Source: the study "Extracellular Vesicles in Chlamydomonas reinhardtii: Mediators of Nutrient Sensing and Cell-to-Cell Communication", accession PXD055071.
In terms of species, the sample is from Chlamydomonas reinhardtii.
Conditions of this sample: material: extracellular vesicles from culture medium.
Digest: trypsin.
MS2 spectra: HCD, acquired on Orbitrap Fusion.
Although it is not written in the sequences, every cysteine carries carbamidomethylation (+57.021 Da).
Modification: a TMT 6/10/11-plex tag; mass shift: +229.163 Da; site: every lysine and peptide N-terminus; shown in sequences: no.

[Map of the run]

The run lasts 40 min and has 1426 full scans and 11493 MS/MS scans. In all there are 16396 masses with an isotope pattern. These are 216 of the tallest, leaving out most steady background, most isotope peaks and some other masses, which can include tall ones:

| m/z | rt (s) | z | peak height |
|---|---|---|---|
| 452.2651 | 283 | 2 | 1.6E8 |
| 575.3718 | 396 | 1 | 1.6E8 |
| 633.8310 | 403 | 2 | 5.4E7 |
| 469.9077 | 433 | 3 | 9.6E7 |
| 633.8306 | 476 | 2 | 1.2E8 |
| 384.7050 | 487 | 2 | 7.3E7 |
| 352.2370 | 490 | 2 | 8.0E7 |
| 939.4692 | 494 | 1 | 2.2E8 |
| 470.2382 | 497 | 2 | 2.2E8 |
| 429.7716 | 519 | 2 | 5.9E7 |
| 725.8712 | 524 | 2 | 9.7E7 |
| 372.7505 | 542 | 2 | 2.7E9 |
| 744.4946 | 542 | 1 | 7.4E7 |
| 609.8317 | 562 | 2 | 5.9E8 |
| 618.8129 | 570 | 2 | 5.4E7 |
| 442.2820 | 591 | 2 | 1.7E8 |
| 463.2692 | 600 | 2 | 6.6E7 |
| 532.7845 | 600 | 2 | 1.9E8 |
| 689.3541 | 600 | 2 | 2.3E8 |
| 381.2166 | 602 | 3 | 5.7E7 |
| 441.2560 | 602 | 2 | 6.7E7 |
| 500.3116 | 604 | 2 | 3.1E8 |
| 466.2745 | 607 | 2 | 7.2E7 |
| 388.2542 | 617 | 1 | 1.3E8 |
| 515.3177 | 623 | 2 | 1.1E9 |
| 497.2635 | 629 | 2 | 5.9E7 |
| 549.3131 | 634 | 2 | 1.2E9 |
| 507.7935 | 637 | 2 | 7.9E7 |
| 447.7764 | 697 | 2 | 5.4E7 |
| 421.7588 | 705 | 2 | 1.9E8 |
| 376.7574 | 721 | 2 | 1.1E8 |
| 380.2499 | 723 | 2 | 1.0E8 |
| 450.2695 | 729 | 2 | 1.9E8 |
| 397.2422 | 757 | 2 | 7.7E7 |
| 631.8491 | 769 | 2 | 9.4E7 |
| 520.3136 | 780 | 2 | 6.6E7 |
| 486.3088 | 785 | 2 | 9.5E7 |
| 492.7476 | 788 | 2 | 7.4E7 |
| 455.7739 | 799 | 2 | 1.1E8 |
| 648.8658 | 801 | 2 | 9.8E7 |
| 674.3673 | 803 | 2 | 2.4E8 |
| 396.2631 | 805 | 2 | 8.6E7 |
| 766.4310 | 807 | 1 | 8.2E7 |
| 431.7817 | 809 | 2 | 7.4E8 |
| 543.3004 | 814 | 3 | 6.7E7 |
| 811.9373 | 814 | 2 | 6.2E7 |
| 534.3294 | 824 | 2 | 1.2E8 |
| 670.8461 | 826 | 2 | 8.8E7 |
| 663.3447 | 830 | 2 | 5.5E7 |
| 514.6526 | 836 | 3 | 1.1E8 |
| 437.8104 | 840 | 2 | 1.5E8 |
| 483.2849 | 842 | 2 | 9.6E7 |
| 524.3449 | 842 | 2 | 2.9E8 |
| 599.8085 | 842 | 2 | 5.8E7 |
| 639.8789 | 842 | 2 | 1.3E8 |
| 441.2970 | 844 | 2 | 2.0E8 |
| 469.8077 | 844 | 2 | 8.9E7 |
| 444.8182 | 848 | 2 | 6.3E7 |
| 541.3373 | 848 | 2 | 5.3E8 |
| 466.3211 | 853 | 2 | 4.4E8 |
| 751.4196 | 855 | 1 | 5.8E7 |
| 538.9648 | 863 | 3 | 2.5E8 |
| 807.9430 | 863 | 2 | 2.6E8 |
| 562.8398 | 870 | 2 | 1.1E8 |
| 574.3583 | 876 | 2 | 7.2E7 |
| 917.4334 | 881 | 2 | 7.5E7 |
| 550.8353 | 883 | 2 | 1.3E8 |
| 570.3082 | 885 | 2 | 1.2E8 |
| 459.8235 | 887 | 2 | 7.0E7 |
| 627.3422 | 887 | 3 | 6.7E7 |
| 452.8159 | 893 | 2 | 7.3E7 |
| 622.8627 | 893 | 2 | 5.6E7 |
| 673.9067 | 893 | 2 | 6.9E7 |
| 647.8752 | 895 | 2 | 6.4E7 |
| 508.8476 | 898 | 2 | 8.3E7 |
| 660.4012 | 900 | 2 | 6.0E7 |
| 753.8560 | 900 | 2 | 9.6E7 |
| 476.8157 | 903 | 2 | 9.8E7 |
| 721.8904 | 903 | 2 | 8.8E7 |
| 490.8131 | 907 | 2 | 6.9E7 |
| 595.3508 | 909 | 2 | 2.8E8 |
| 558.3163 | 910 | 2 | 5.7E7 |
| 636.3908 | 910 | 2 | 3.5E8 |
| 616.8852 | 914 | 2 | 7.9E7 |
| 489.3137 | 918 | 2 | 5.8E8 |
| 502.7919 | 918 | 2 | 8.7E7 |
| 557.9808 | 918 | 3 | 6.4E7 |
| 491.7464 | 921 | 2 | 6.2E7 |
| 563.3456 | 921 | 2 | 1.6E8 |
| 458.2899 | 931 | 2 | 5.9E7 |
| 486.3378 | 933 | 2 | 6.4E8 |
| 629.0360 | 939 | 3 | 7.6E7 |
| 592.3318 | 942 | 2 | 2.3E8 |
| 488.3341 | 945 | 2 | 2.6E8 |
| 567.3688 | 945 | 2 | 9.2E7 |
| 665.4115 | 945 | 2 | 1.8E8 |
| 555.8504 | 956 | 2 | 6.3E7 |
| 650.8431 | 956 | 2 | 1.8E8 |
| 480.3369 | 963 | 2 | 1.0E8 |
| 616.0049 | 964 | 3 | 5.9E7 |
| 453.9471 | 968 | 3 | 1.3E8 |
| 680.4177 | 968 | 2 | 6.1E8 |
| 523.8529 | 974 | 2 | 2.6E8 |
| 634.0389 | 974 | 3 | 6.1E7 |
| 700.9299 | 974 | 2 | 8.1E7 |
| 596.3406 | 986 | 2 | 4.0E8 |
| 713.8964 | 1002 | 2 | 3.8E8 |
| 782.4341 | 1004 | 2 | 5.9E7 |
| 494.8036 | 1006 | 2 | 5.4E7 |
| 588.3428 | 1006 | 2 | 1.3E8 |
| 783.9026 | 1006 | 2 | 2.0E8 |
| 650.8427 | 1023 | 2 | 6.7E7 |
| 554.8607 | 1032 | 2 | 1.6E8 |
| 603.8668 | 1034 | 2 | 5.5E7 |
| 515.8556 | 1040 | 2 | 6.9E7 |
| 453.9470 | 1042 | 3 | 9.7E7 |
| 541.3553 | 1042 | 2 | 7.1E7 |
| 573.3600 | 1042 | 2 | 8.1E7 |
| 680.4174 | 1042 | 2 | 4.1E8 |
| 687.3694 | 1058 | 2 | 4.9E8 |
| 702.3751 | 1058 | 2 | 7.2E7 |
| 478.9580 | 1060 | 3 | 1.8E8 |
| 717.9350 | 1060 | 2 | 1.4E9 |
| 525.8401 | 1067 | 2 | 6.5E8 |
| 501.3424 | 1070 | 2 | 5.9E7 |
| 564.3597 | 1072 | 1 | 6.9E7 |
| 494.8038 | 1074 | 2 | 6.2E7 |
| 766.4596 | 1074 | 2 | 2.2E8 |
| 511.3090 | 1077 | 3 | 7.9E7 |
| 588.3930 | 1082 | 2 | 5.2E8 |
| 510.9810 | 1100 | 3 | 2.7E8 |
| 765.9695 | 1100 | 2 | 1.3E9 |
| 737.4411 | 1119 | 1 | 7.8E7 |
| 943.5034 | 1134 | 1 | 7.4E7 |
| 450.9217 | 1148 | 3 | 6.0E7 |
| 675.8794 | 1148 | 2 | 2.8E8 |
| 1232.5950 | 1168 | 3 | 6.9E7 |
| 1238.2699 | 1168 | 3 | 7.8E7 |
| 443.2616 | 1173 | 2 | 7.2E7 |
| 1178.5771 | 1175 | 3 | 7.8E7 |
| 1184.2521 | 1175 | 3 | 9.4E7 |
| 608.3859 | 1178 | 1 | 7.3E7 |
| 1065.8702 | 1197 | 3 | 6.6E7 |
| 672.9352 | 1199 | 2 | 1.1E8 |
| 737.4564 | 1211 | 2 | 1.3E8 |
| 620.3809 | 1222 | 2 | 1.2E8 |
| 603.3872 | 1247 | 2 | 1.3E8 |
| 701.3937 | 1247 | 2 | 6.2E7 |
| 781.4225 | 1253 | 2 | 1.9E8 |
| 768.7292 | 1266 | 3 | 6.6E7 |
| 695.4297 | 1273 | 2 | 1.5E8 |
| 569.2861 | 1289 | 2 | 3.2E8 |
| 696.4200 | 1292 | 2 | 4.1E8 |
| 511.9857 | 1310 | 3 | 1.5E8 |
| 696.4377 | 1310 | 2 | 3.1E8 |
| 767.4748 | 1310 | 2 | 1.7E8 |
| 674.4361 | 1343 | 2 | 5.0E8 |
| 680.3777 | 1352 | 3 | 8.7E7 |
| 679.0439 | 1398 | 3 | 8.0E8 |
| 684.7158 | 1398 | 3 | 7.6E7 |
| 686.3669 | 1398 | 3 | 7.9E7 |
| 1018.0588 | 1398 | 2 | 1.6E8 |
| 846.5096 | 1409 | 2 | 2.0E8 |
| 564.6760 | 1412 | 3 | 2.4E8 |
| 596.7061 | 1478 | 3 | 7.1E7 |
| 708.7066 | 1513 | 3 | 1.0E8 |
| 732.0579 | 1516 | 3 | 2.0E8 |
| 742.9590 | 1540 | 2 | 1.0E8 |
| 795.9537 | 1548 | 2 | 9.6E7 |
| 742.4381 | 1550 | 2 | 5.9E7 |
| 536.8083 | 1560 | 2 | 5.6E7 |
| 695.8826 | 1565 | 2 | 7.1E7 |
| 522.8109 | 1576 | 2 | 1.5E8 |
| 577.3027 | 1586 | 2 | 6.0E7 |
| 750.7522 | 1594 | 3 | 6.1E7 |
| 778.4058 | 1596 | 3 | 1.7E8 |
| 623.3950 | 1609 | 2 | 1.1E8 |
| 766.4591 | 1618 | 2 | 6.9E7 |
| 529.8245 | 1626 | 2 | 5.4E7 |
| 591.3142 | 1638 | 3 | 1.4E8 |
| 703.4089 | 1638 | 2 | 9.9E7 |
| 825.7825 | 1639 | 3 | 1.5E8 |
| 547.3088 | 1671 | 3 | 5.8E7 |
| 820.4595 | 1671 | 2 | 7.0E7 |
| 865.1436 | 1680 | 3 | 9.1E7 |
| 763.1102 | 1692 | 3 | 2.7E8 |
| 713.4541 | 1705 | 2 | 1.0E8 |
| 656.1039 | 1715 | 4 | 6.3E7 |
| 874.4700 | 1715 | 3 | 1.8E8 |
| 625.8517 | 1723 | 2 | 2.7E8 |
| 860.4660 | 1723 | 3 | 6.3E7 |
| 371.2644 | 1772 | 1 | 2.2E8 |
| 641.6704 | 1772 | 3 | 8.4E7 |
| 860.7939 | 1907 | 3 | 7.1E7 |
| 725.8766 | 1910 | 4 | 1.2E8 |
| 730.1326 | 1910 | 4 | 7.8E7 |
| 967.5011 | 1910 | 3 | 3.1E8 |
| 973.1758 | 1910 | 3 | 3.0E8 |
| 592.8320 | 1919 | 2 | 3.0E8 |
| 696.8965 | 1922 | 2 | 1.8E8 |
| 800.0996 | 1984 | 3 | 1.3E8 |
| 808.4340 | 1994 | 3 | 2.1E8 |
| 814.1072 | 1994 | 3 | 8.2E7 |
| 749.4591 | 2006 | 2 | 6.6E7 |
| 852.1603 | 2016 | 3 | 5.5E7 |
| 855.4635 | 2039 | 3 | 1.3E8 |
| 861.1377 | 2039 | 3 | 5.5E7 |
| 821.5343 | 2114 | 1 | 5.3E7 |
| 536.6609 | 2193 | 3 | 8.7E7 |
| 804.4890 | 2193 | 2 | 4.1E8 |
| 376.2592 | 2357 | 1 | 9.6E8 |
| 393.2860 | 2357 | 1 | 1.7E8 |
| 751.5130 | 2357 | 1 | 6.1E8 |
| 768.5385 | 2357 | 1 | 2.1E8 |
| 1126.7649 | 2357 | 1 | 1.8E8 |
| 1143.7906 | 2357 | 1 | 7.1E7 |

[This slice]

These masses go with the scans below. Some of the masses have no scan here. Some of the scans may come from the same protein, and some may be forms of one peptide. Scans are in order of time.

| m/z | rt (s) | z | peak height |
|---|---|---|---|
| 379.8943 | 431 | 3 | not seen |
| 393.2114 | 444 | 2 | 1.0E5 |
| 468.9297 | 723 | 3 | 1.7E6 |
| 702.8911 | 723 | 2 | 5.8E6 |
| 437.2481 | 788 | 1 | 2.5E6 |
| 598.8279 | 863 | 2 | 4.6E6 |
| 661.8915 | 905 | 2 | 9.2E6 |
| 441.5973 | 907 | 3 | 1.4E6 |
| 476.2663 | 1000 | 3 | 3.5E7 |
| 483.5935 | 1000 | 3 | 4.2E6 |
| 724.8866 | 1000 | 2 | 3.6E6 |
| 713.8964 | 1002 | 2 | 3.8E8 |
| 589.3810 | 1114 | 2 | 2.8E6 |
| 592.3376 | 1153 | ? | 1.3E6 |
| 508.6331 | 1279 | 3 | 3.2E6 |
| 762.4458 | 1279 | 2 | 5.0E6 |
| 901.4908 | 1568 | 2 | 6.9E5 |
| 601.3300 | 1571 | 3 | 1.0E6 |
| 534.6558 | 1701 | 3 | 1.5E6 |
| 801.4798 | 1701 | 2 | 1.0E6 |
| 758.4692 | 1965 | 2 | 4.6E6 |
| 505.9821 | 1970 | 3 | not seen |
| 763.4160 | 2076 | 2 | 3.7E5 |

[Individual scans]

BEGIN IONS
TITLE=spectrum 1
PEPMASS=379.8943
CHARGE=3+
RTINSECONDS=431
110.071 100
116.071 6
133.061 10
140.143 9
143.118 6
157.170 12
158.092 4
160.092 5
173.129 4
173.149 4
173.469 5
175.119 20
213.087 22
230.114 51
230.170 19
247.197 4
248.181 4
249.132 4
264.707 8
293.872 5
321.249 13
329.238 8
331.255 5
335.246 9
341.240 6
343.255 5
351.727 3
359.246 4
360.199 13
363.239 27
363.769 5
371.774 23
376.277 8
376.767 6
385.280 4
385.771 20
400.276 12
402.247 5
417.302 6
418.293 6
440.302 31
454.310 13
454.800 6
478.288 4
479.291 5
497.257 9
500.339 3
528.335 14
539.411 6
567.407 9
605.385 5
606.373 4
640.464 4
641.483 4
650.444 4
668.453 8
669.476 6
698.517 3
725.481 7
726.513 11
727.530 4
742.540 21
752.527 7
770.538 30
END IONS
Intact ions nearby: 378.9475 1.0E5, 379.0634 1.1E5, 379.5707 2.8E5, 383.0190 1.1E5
Candidates, best first:
- VAQLHGQR (75%)
- something unlisted (25%)
From: RNA helicase (CHLRE_12g540200v5, A0A2K3D6Z4), if the peptide is right
Fragment ions: 110.071 Imm-H, 175.119 y1, 230.170 whole tag, 528.335 b3, 360.199 y3, 400.276 b2, 497.257 y4, 329.238 b1, 249.132 y4²⁺, 158.092 y1-NH3, 500.339 a3

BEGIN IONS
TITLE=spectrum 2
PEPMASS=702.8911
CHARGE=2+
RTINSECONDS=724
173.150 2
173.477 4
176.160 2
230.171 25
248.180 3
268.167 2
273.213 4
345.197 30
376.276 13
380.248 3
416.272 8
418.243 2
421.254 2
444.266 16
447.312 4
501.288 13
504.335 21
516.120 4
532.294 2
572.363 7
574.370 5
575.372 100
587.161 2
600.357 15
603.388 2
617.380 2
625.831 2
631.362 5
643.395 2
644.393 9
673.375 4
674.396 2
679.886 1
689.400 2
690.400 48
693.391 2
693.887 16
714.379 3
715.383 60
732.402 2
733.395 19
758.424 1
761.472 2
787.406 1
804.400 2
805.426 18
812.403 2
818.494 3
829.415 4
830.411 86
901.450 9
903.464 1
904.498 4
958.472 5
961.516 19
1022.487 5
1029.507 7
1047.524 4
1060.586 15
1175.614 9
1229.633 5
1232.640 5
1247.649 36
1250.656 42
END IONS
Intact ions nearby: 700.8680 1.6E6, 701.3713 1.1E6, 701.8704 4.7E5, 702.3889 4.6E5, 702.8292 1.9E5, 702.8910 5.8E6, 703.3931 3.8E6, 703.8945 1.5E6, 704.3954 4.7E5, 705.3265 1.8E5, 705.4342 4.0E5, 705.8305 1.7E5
Candidates, best first:
- DVGVDN(deam)AGAK (99%)
From: Maltose/maltodextrin-binding periplasmic protein (malE, P0AEX9, Escherichia coli)
Fragment ions: 575.372 y4, 830.411 b6, 715.383 b5, 690.400 y5, 345.197 b1, 230.171 whole tag, 504.335 y3, 961.516 y8, 805.426 y6, 444.266 b2, 693.887 p-H2O²⁺, 1060.586 y9, 600.357 b4, 376.276 y1, 501.288 b3, 901.450 b7, 416.272 a2, 572.363 a4, 1029.507 b9, 958.472 b8, 447.312 y2, 904.498 y7, 673.375 y5-NH3, 812.403 b6-H2O

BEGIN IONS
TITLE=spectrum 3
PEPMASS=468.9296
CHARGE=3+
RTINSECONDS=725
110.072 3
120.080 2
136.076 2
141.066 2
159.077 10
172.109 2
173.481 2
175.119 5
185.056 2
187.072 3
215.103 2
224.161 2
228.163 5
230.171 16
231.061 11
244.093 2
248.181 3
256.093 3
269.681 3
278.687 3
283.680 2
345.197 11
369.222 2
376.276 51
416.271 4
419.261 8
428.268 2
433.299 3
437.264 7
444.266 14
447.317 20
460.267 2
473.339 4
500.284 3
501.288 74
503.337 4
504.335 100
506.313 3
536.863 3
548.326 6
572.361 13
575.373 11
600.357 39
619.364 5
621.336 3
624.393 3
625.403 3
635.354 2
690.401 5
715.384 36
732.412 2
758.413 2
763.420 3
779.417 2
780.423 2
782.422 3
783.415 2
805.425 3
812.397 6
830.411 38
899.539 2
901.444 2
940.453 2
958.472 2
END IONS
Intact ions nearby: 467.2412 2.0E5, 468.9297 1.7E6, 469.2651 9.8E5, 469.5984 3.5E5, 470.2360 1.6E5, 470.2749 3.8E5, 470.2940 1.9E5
Same neutral mass as scan 2, at another charge and at about the same time. Recurring here: that scan's b7, b8, y1, y2, y3, y4, y5 and y6.
Candidates, best first:
- DVGVDN(deam)AGAK (99%)
From: Maltose/maltodextrin-binding periplasmic protein (malE, P0AEX9, Escherichia coli)
Fragment ions: 504.335 y3, 501.288 b3, 376.276 y1, 600.357 b4, 830.411 b6, 715.384 b5, 447.317 y2, 230.171 whole tag, 444.266 b2, 572.361 a4, 231.061 int DN(deam), 345.197 b1, 575.373 y4, 159.077 int N(deam)A-CO, 812.397 b6-H2O, 690.401 y5, 416.271 a2, 187.072 int N(deam)A, 805.425 y6, 940.453 b8-H2O, 901.444 b7, 224.161 y2²⁺, 958.472 b8, 215.103 int VD, 244.093 int N(deam)AG

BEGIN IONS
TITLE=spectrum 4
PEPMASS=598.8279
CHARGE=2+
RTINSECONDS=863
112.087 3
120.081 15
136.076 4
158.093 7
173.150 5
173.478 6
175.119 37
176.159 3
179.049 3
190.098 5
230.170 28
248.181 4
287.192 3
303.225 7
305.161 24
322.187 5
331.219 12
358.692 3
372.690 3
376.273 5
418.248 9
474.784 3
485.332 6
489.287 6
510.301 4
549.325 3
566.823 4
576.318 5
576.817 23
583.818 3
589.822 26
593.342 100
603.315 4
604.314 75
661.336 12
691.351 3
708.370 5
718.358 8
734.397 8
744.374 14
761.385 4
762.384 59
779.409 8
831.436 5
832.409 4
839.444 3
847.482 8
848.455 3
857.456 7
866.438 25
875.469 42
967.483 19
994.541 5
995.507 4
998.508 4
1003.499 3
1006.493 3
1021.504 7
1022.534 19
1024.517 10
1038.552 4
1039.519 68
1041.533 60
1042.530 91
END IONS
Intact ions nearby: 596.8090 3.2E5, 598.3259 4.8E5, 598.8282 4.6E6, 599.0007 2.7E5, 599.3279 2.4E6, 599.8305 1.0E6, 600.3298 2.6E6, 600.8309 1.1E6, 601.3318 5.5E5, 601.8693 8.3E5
Candidates, best first:
- TSADGTIFR (99%)
From: Profilin (CHLRE_10g427250v5, Q94KS3)
Fragment ions: 593.342 y5, 604.314 b4, 762.384 b6, 875.469 b7, 175.119 y1, 230.170 whole tag, 589.822 p-H2O²⁺, 866.438 y8, 305.161 y2-NH3, 1022.534 b8, 120.081 Imm-F, 744.374 b6-H2O, 331.219 b1, 661.336 b5, 418.248 b2, 779.409 y7, 303.225 a1, 857.456 b7-H2O, 158.093 y1-NH3, 489.287 b3, 994.541 a8, 322.187 y2, 708.370 y6, 576.318 y5-NH3, 112.087 Imm-R-NH3

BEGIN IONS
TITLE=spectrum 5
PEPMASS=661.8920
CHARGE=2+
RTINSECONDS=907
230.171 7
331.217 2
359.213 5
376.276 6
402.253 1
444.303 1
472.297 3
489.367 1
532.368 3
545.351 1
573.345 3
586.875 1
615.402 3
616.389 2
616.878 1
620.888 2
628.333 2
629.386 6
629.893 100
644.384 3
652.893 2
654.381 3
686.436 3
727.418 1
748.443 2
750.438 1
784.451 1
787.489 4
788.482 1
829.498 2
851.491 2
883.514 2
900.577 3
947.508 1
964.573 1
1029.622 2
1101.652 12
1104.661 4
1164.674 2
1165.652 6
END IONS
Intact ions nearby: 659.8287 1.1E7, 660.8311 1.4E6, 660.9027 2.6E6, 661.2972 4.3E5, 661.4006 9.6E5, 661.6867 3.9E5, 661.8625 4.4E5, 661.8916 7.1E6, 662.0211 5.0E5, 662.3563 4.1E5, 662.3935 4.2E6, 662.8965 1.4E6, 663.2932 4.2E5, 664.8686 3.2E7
Candidates, best first:
- ELTAM(ox)GVK (99%)
From: ATP synthase gamma chain, chloroplastic (ATPC, P12113)
Fragment ions: 629.893 p-CH4SO²⁺, 230.171 whole tag, 376.276 y1, 359.213 b1, 787.489 y6-CH4SO, 900.577 y7-CH4SO, 472.297 b2, 532.368 y3, 615.402 y4-CH4SO, 573.345 b3, 686.436 y5-CH4SO, 644.384 b4, 616.389 a4, 883.514 b7-CH4SO, 652.893 p-H2O²⁺, 331.217 a1, 851.491 y6, 964.573 y7, 727.418 b5-CH4SO, 444.303 a2, 545.351 a3, 947.508 b7, 750.438 y5

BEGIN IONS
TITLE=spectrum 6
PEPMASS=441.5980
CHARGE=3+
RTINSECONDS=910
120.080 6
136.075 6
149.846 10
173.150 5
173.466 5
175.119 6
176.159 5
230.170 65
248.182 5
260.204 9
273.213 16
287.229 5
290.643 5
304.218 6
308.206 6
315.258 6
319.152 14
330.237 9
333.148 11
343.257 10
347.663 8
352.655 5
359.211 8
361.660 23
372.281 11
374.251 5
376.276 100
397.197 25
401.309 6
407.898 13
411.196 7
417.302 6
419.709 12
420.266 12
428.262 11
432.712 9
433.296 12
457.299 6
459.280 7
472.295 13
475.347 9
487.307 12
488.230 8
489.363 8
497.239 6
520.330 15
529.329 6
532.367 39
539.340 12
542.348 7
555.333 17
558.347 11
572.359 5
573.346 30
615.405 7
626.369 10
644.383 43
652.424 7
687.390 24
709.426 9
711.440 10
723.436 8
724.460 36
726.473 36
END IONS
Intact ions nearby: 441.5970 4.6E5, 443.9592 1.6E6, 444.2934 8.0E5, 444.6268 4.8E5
Same neutral mass as scan 5, in a different charge state and at about the same time. Recurring here: scan 5's b1, b2, b3, b4, y1 and y3.
Candidates, best first:
- ELTAM(ox)GVK (99%)
From: ATP synthase gamma chain, chloroplastic (ATPC, P12113)
Fragment ions: 376.276 y1, 230.170 whole tag, 644.383 b4, 532.367 y3, 573.346 b3, 555.333 b3-H2O, 472.295 b2, 420.266 p-CH4SO³⁺, 626.369 b4-H2O, 475.347 y2, 359.211 b1, 615.405 y4-CH4SO

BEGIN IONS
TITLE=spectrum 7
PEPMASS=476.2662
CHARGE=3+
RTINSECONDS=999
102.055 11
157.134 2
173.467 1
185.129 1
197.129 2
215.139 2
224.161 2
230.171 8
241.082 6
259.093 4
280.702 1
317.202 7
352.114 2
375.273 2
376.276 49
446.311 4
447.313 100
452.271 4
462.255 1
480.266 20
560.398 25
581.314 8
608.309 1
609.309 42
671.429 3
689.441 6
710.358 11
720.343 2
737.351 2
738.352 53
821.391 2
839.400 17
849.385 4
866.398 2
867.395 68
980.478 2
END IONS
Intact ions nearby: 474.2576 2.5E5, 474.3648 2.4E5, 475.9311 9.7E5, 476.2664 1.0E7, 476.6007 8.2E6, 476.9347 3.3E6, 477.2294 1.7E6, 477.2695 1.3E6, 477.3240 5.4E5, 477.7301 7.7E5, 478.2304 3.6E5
Candidates, best first:
- SYEEELAK (99%)
From: Maltose/maltodextrin-binding periplasmic protein (malE, P0AEX9, Escherichia coli)
Fragment ions: 447.313 y2, 867.395 b5, 738.352 b4, 376.276 y1, 609.309 b3, 560.398 y3, 480.266 b2, 839.400 a5, 102.055 Imm-E, 710.358 a4, 230.171 whole tag, 581.314 a3, 317.202 b1, 241.082 int EE-H2O, 689.441 y4, 452.271 a2, 849.385 b5-H2O, 259.093 int EE, 671.429 y4-H2O, 720.343 b4-H2O, 980.478 b6, 157.134 int LA-CO, 224.161 y2²⁺, 185.129 int LA, 462.255 b2-H2O, 280.702 y3²⁺

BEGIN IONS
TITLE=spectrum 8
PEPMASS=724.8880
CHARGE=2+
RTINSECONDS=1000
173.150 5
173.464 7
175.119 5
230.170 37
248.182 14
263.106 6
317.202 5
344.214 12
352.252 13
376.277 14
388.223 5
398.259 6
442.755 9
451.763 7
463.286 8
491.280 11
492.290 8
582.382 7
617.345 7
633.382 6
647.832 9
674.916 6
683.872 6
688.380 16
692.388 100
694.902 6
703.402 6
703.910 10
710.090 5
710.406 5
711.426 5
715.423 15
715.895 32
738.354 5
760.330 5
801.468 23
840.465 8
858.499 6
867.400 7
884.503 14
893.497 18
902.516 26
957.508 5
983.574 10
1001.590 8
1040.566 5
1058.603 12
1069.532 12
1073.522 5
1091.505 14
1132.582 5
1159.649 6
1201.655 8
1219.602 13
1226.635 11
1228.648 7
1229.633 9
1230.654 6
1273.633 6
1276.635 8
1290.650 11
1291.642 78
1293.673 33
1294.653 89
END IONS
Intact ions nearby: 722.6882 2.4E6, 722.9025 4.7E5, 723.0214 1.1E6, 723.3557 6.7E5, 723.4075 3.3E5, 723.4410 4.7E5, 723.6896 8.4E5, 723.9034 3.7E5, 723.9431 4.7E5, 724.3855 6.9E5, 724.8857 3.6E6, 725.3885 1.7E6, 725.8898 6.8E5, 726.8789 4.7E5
Candidates, best first: unknown

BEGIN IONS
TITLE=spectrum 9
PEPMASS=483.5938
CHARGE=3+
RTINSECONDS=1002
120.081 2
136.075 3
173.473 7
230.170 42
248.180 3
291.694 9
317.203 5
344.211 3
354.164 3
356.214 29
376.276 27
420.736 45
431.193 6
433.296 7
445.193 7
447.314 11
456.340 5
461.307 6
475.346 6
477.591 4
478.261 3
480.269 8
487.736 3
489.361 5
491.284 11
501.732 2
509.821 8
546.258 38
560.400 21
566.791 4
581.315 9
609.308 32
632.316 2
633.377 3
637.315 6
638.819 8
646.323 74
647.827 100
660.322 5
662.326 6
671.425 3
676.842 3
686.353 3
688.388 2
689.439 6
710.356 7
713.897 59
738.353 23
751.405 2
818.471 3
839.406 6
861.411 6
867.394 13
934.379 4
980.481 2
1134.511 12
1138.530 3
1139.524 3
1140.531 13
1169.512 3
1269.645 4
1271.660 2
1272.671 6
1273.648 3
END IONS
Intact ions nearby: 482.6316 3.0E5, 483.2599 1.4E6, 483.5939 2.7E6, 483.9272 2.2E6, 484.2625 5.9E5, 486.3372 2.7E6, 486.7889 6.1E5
Against scan 7, this peptide measures about 21.98 Da heavier. Recurring here: scan 7's b1, b2, b3, b4, y1, y2 and y3.
Candidates, best first:
- SYEEELAK with a sodium ion in place of a proton (+21.982 Da); the site is not settled (90%)
From: Maltose/maltodextrin-binding periplasmic protein (malE, P0AEX9, Escherichia coli)
Fragment ions: 420.736 y5²⁺, 230.170 whole tag, 609.308 b3, 356.214 y4²⁺, 376.276 y1, 738.353 b4, 560.400 y3, 447.314 y2, 581.315 a3, 480.269 b2, 710.356 a4, 317.203 b1, 477.591 p-H2O³⁺, 566.791 y7²⁺, 136.075 Imm-Y

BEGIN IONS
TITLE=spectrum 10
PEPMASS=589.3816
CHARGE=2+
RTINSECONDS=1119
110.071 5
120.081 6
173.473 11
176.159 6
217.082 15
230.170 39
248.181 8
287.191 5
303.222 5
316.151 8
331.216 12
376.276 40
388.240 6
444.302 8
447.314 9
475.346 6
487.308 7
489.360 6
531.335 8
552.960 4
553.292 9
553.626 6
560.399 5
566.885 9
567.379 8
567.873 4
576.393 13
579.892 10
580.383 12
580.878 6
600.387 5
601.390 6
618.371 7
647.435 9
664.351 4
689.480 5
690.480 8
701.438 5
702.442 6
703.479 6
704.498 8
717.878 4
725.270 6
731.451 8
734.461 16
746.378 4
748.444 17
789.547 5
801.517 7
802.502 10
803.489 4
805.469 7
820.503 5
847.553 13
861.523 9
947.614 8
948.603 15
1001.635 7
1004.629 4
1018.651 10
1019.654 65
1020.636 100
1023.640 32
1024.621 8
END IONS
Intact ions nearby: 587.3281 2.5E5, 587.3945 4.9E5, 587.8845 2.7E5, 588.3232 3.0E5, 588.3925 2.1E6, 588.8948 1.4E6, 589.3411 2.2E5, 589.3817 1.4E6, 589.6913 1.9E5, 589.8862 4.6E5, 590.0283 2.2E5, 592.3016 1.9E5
Candidates, best first:
- TLSSLAK (90%)
From: Uncharacterized protein (CHLRE_12g483750v5, A8JHT7)
Fragment ions: 376.276 y1, 230.170 whole tag, 734.461 y5, 847.553 y6, 580.383 p-H2O²⁺, 331.216 b1, 447.314 y2, 647.435 y4, 731.451 b5, 531.335 b3, 444.302 b2, 618.371 b4, 580.878 p-NH3²⁺, 560.399 y3, 303.222 a1

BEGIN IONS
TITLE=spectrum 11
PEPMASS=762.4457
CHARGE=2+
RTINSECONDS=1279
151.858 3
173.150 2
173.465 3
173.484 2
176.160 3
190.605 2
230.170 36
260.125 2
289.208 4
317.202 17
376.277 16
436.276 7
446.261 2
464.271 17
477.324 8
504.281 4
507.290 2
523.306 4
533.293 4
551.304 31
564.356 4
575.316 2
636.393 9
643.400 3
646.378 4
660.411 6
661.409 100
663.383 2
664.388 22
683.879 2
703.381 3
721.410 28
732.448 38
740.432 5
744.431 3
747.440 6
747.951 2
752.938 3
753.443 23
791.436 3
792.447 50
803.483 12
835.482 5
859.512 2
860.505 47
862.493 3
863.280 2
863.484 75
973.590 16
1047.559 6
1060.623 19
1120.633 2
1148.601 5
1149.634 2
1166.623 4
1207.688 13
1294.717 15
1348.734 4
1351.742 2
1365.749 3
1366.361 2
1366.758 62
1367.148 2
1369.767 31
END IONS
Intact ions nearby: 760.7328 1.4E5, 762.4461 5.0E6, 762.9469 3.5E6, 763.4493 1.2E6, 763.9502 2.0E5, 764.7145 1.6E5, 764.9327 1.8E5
Candidates, best first:
- SFSLGAAPSTK (99%)
From: ATP synthase gamma chain, chloroplastic (ATPC, P12113)
Fragment ions: 661.409 y4, 863.484 b7, 792.447 b6, 860.505 y7, 732.448 y5, 230.170 whole tag, 551.304 b3, 721.410 b5, 753.443 p-H2O²⁺, 664.388 b4, 1060.623 y9, 317.202 b1, 464.271 b2, 973.590 y8, 376.277 y1, 1207.688 y10, 803.483 y6, 636.393 a4, 477.324 y2, 436.276 a2, 1047.559 b9, 289.208 a1, 533.293 b3-H2O, 646.378 b4-H2O, 564.356 y3, 523.306 a3, 643.400 y4-H2O, 446.261 b2-H2O

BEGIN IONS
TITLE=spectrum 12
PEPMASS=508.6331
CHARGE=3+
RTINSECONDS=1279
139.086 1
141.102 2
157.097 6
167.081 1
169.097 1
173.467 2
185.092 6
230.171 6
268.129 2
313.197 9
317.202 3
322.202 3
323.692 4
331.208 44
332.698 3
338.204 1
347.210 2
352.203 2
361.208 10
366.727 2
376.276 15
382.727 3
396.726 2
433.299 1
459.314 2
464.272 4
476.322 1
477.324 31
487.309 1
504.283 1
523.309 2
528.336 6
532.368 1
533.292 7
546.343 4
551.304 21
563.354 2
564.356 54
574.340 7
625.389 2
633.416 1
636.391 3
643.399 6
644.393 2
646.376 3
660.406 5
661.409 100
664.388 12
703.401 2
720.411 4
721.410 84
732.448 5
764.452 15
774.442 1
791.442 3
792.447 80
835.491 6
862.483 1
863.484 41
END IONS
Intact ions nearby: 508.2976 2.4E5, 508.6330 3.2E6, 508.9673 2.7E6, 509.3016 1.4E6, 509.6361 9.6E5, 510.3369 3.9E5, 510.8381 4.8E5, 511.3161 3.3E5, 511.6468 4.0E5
Same neutral mass as scan 11, in a different charge state and at about the same time. Recurring here: that scan's b5, b6, b7, y1, y2, y3, y4 and y5.
Candidates, best first:
- SFSLGAAPSTK (99%)
From: ATP synthase gamma chain, chloroplastic (ATPC, P12113)
Fragment ions: 661.409 y4, 721.410 b5, 792.447 b6, 564.356 y3, 331.208 y4²⁺, 863.484 b7, 477.324 y2, 551.304 b3, 376.276 y1, 764.452 a6, 664.388 b4, 533.292 b3-H2O, 157.097 int PS-CO, 185.092 int PS, 835.491 a7, 643.399 y4-H2O, 230.171 whole tag, 732.448 y5, 464.272 b2, 546.343 y3-H2O, 636.391 a4, 322.202 y4-H2O²⁺, 646.376 b4-H2O, 317.202 b1, 703.401 b5-H2O, 459.314 y2-H2O, 366.727 y5²⁺, 523.309 a3, 141.102 int AP-CO, 167.081 int PS-H2O, 774.442 b6-H2O, 169.097 int AP

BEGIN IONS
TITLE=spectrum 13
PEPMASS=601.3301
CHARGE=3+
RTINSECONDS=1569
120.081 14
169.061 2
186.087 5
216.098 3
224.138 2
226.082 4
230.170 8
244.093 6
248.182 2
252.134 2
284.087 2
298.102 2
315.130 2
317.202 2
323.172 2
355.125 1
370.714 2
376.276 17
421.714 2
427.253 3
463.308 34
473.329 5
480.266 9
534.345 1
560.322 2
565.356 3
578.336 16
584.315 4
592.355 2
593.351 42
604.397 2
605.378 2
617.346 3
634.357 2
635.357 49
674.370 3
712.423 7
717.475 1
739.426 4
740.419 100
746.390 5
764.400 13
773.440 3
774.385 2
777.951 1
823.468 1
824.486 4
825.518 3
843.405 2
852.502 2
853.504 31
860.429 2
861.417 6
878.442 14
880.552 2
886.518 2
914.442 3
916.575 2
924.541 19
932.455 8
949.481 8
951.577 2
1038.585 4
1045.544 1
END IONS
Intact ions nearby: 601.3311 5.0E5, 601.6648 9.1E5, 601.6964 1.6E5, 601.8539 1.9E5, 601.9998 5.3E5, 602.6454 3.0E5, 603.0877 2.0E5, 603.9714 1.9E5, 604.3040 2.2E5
Candidates, best first:
- SYLFIANEGDSK (99%)
From: Choice-of-anchor I domain-containing protein (CHLRE_08g359300v5, A8JGF3)
Fragment ions: 740.419 b4, 635.357 y4, 593.351 b3, 463.308 y2, 853.504 b5, 924.541 b6, 376.276 y1, 578.336 y3, 878.442 y6, 120.081 Imm-F, 764.400 y5, 480.266 b2, 230.170 whole tag, 932.455 y7-NH3, 949.481 y7, 712.423 a4, 861.417 y6-NH3, 244.093 int NE, 746.390 y5-H2O, 186.087 int AN, 1038.585 b7, 226.082 int NE-H2O, 617.346 y4-H2O, 216.098 int NE-CO, 565.356 a3, 315.130 int ANE, 317.202 b1, 860.429 y6-H2O, 560.322 y3-H2O, 1045.544 y8-NH3

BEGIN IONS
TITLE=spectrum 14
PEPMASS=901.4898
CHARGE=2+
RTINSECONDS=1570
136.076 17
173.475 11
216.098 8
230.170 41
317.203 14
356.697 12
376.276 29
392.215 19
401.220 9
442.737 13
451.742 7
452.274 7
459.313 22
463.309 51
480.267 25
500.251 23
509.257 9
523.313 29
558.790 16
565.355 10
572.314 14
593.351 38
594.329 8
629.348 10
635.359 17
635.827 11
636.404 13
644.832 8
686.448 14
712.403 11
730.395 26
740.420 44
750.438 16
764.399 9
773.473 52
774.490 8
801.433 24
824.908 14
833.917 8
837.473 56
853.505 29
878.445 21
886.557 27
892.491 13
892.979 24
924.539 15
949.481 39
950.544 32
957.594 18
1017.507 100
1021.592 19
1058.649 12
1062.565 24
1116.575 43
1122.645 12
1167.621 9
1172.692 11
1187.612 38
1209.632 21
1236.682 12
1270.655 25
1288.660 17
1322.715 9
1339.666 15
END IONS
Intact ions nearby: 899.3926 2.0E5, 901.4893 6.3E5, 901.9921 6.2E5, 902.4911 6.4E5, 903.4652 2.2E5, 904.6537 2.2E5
The same neutral mass as scan 13, at another charge and at about the same time. The peaks in common include scan 13's b5, b6, y1, y2, y4, y5, y6 and y7.
Candidates, best first:
- SYLFIANEGDSK (99%)
From: Choice-of-anchor I domain-containing protein (CHLRE_08g359300v5, A8JGF3)
Fragment ions: 463.309 y2, 740.420 b4, 230.170 whole tag, 949.481 y7, 593.351 b3, 853.505 b5, 376.276 y1, 480.267 b2, 1062.565 y8, 892.979 p-NH3²⁺, 878.445 y6, 1209.632 y9, 635.359 y4, 136.076 Imm-Y, 924.539 b6, 1339.666 b10, 317.203 b1, 892.491 p-H2O²⁺, 565.355 a3, 1322.715 y10, 764.399 y5, 1167.621 b8, 452.274 a2

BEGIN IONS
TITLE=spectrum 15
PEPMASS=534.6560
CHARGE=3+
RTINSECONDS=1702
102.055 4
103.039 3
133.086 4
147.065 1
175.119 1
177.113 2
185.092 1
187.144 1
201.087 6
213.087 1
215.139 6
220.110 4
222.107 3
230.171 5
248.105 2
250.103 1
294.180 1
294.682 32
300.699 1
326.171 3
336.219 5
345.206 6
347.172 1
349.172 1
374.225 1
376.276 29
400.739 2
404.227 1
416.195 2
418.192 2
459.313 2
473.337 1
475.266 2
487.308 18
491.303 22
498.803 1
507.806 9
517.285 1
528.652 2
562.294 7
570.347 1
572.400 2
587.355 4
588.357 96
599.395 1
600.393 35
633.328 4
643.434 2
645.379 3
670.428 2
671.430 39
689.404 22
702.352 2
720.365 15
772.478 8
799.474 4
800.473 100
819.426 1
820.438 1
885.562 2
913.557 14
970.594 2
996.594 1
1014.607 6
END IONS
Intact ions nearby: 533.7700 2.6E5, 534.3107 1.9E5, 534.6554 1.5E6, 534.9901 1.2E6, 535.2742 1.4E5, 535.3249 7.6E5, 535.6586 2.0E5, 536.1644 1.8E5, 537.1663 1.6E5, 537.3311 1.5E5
Candidates, best first:
- SGLLAEITPDK (99%)
From: Maltose/maltodextrin-binding periplasmic protein (malE, P0AEX9, Escherichia coli)
Fragment ions: 800.473 b6, 588.357 y3, 671.430 b5, 600.393 b4, 294.682 y3²⁺, 376.276 y1, 689.404 y4, 491.303 y2, 487.308 b3, 913.557 b7, 772.478 a6, 345.206 y4²⁺, 215.139 int IT, 1014.607 b8, 201.087 int AE, 230.171 whole tag, 102.055 Imm-E, 572.400 a4, 459.313 a3, 528.652 p-H2O³⁺, 885.562 a7, 643.434 a5, 374.225 b2, 187.144 int IT-CO, 996.594 b8-H2O, 213.087 int PD, 185.092 int PD-CO, 570.347 y3-H2O

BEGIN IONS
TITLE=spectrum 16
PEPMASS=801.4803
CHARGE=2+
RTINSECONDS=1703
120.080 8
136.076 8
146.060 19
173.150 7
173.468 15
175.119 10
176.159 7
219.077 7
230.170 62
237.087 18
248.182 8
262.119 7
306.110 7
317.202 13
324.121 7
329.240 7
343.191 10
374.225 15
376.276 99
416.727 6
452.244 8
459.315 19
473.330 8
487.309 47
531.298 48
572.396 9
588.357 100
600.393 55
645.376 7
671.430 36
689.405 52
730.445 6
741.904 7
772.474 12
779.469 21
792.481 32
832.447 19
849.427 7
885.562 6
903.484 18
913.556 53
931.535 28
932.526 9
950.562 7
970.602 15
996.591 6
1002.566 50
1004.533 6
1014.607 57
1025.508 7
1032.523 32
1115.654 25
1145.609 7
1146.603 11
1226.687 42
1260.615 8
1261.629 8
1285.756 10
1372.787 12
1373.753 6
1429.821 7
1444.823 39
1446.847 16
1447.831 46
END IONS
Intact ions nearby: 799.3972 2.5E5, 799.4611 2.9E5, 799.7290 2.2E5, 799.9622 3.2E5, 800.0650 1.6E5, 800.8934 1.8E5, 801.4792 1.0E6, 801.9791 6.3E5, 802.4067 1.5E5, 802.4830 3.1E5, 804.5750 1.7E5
The same neutral mass as scan 15, in a different charge state and at about the same time. The peaks in common include that scan's b3, b4, b5, b7, b8, y1, y3 and y4.
Candidates, best first:
- SGLLAEITPDK (99%)
From: Maltose/maltodextrin-binding periplasmic protein (malE, P0AEX9, Escherichia coli)
Fragment ions: 588.357 y3, 376.276 y1, 230.170 whole tag, 1014.607 b8, 600.393 b4, 913.556 b7, 689.405 y4, 1002.566 y7, 487.309 b3, 1226.687 b10, 671.430 b5, 792.481 p-H2O²⁺, 931.535 y6, 1115.654 y8, 459.315 a3, 374.225 b2, 317.202 b1, 1285.756 y10, 572.396 a4, 885.562 a7, 996.591 b8-H2O

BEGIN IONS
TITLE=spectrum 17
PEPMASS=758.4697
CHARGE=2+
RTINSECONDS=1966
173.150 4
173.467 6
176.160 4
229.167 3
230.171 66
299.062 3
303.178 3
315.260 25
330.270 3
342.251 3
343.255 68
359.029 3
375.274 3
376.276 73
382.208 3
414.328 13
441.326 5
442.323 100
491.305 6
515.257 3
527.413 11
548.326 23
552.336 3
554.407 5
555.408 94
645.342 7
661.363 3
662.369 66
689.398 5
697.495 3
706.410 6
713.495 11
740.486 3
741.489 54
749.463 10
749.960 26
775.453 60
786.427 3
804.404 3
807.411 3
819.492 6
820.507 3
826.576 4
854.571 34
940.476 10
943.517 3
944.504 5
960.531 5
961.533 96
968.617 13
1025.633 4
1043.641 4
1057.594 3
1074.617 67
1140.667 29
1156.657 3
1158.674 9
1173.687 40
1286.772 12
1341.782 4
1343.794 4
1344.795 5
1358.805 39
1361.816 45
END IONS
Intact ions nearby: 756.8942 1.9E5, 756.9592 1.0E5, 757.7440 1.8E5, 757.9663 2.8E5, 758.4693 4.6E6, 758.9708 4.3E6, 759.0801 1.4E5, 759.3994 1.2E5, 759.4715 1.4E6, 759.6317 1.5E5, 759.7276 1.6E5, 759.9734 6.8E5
Candidates, best first:
- LVIWINGDK (99%)
From: Maltose/maltodextrin-binding periplasmic protein (malE, P0AEX9, Escherichia coli)
Fragment ions: 442.323 b2, 961.533 y6, 555.408 b3, 376.276 y1, 343.255 b1, 1074.617 y7, 662.369 y4, 230.171 whole tag, 775.453 y5, 741.489 b4, 1173.687 y8, 854.571 b5, 1140.667 b8, 749.960 p-NH3²⁺, 315.260 a1, 548.326 y3, 968.617 b6, 414.328 a2, 527.413 a3, 713.495 a4, 749.463 p-H2O²⁺, 645.342 y4-NH3, 491.305 y2, 944.504 y6-NH3, 826.576 a5, 1025.633 b7, 1156.657 y8-NH3, 1057.594 y7-NH3, 943.517 y6-H2O

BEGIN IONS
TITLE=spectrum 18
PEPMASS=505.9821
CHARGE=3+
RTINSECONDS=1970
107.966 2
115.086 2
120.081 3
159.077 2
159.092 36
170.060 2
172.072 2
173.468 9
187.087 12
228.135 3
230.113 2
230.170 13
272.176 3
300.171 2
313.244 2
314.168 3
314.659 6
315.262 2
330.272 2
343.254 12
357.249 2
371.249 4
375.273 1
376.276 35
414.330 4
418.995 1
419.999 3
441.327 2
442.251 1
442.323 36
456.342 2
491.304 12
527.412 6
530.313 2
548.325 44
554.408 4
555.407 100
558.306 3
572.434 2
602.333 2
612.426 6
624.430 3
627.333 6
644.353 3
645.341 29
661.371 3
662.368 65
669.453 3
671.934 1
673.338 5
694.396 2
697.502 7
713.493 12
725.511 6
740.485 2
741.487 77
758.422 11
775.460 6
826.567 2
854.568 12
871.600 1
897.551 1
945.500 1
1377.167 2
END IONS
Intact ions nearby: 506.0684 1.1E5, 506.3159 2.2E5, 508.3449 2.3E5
Same neutral mass as scan 17, in a different charge state and at about the same time. The peaks in common include scan 17's b2, b3, b4, b5, y1, y2, y3 and y4.
Candidates, best first:
- LVIWINGDK (99%)
From: Maltose/maltodextrin-binding periplasmic protein (malE, P0AEX9, Escherichia coli)
Fragment ions: 555.407 b3, 741.487 b4, 662.368 y4, 548.325 y3, 442.323 b2, 159.092 Imm-W, 376.276 y1, 645.341 y4-NH3, 230.170 whole tag, 343.254 b1, 491.304 y2, 713.493 a4, 854.568 b5, 758.422 y5-NH3, 527.412 a3, 414.330 a2, 644.353 y4-H2O, 272.176 int IW-CO, 228.135 int IN, 172.072 int NG, 315.262 a1, 300.171 int IW, 530.313 y3-H2O

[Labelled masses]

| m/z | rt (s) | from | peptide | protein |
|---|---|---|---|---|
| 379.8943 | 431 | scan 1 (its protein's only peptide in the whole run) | VAQLHGQR (uncertain) | RNA helicase (A0A2K3D6Z4), if the peptide is right (rests on one peptide) |
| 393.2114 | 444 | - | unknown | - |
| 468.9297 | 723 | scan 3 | DVGVDN(deam)AGAK | malE |
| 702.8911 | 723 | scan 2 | DVGVDN(deam)AGAK | malE |
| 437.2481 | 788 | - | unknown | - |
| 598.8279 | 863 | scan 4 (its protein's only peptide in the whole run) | TSADGTIFR | Profilin (Q94KS3) (rests on one peptide) |
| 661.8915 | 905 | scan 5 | ELTAM(ox)GVK | ATPC |
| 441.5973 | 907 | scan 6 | ELTAM(ox)GVK | ATPC |
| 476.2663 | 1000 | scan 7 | SYEEELAK | malE |
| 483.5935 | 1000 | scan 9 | SYEEELAK and a sodium ion in place of a proton (+21.982 Da), position not fixed by the fragments | malE |
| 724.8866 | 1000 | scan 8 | unknown | - |
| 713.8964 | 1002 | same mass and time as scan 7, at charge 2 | SYEEELAK | malE |
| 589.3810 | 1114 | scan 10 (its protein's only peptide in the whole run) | TLSSLAK | Uncharacterized protein (A8JHT7) (rests on one peptide) |
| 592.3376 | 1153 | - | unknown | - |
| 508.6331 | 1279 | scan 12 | SFSLGAAPSTK | ATPC |
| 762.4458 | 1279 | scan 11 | SFSLGAAPSTK | ATPC |
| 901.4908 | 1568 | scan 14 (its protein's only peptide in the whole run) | SYLFIANEGDSK | Choice-of-anchor I domain-containing protein (A8JGF3) (rests on one peptide) |
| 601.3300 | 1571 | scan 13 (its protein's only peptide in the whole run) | SYLFIANEGDSK | Choice-of-anchor I domain-containing protein (A8JGF3) (rests on one peptide) |
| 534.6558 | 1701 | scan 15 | SGLLAEITPDK | malE |
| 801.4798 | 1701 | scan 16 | SGLLAEITPDK | malE |
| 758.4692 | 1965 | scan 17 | LVIWINGDK | malE |
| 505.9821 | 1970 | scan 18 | LVIWINGDK | malE |
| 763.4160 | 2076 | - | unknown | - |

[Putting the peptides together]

- Scans 2, 3, 7, 9, 15, 16, 17 and 18: 4 peptides of Maltose/maltodextrin-binding periplasmic protein (malE, P0AEX9, Escherichia coli). These scans cover residues 33-41, 99-109, 206-215 and 332-339 of its 396 residues.
- Scans 5, 6, 11 and 12: 2 peptides of ATP synthase gamma chain, chloroplastic (ATPC, P12113). These scans cover residues 140-147 and 172-182 of its 358 residues.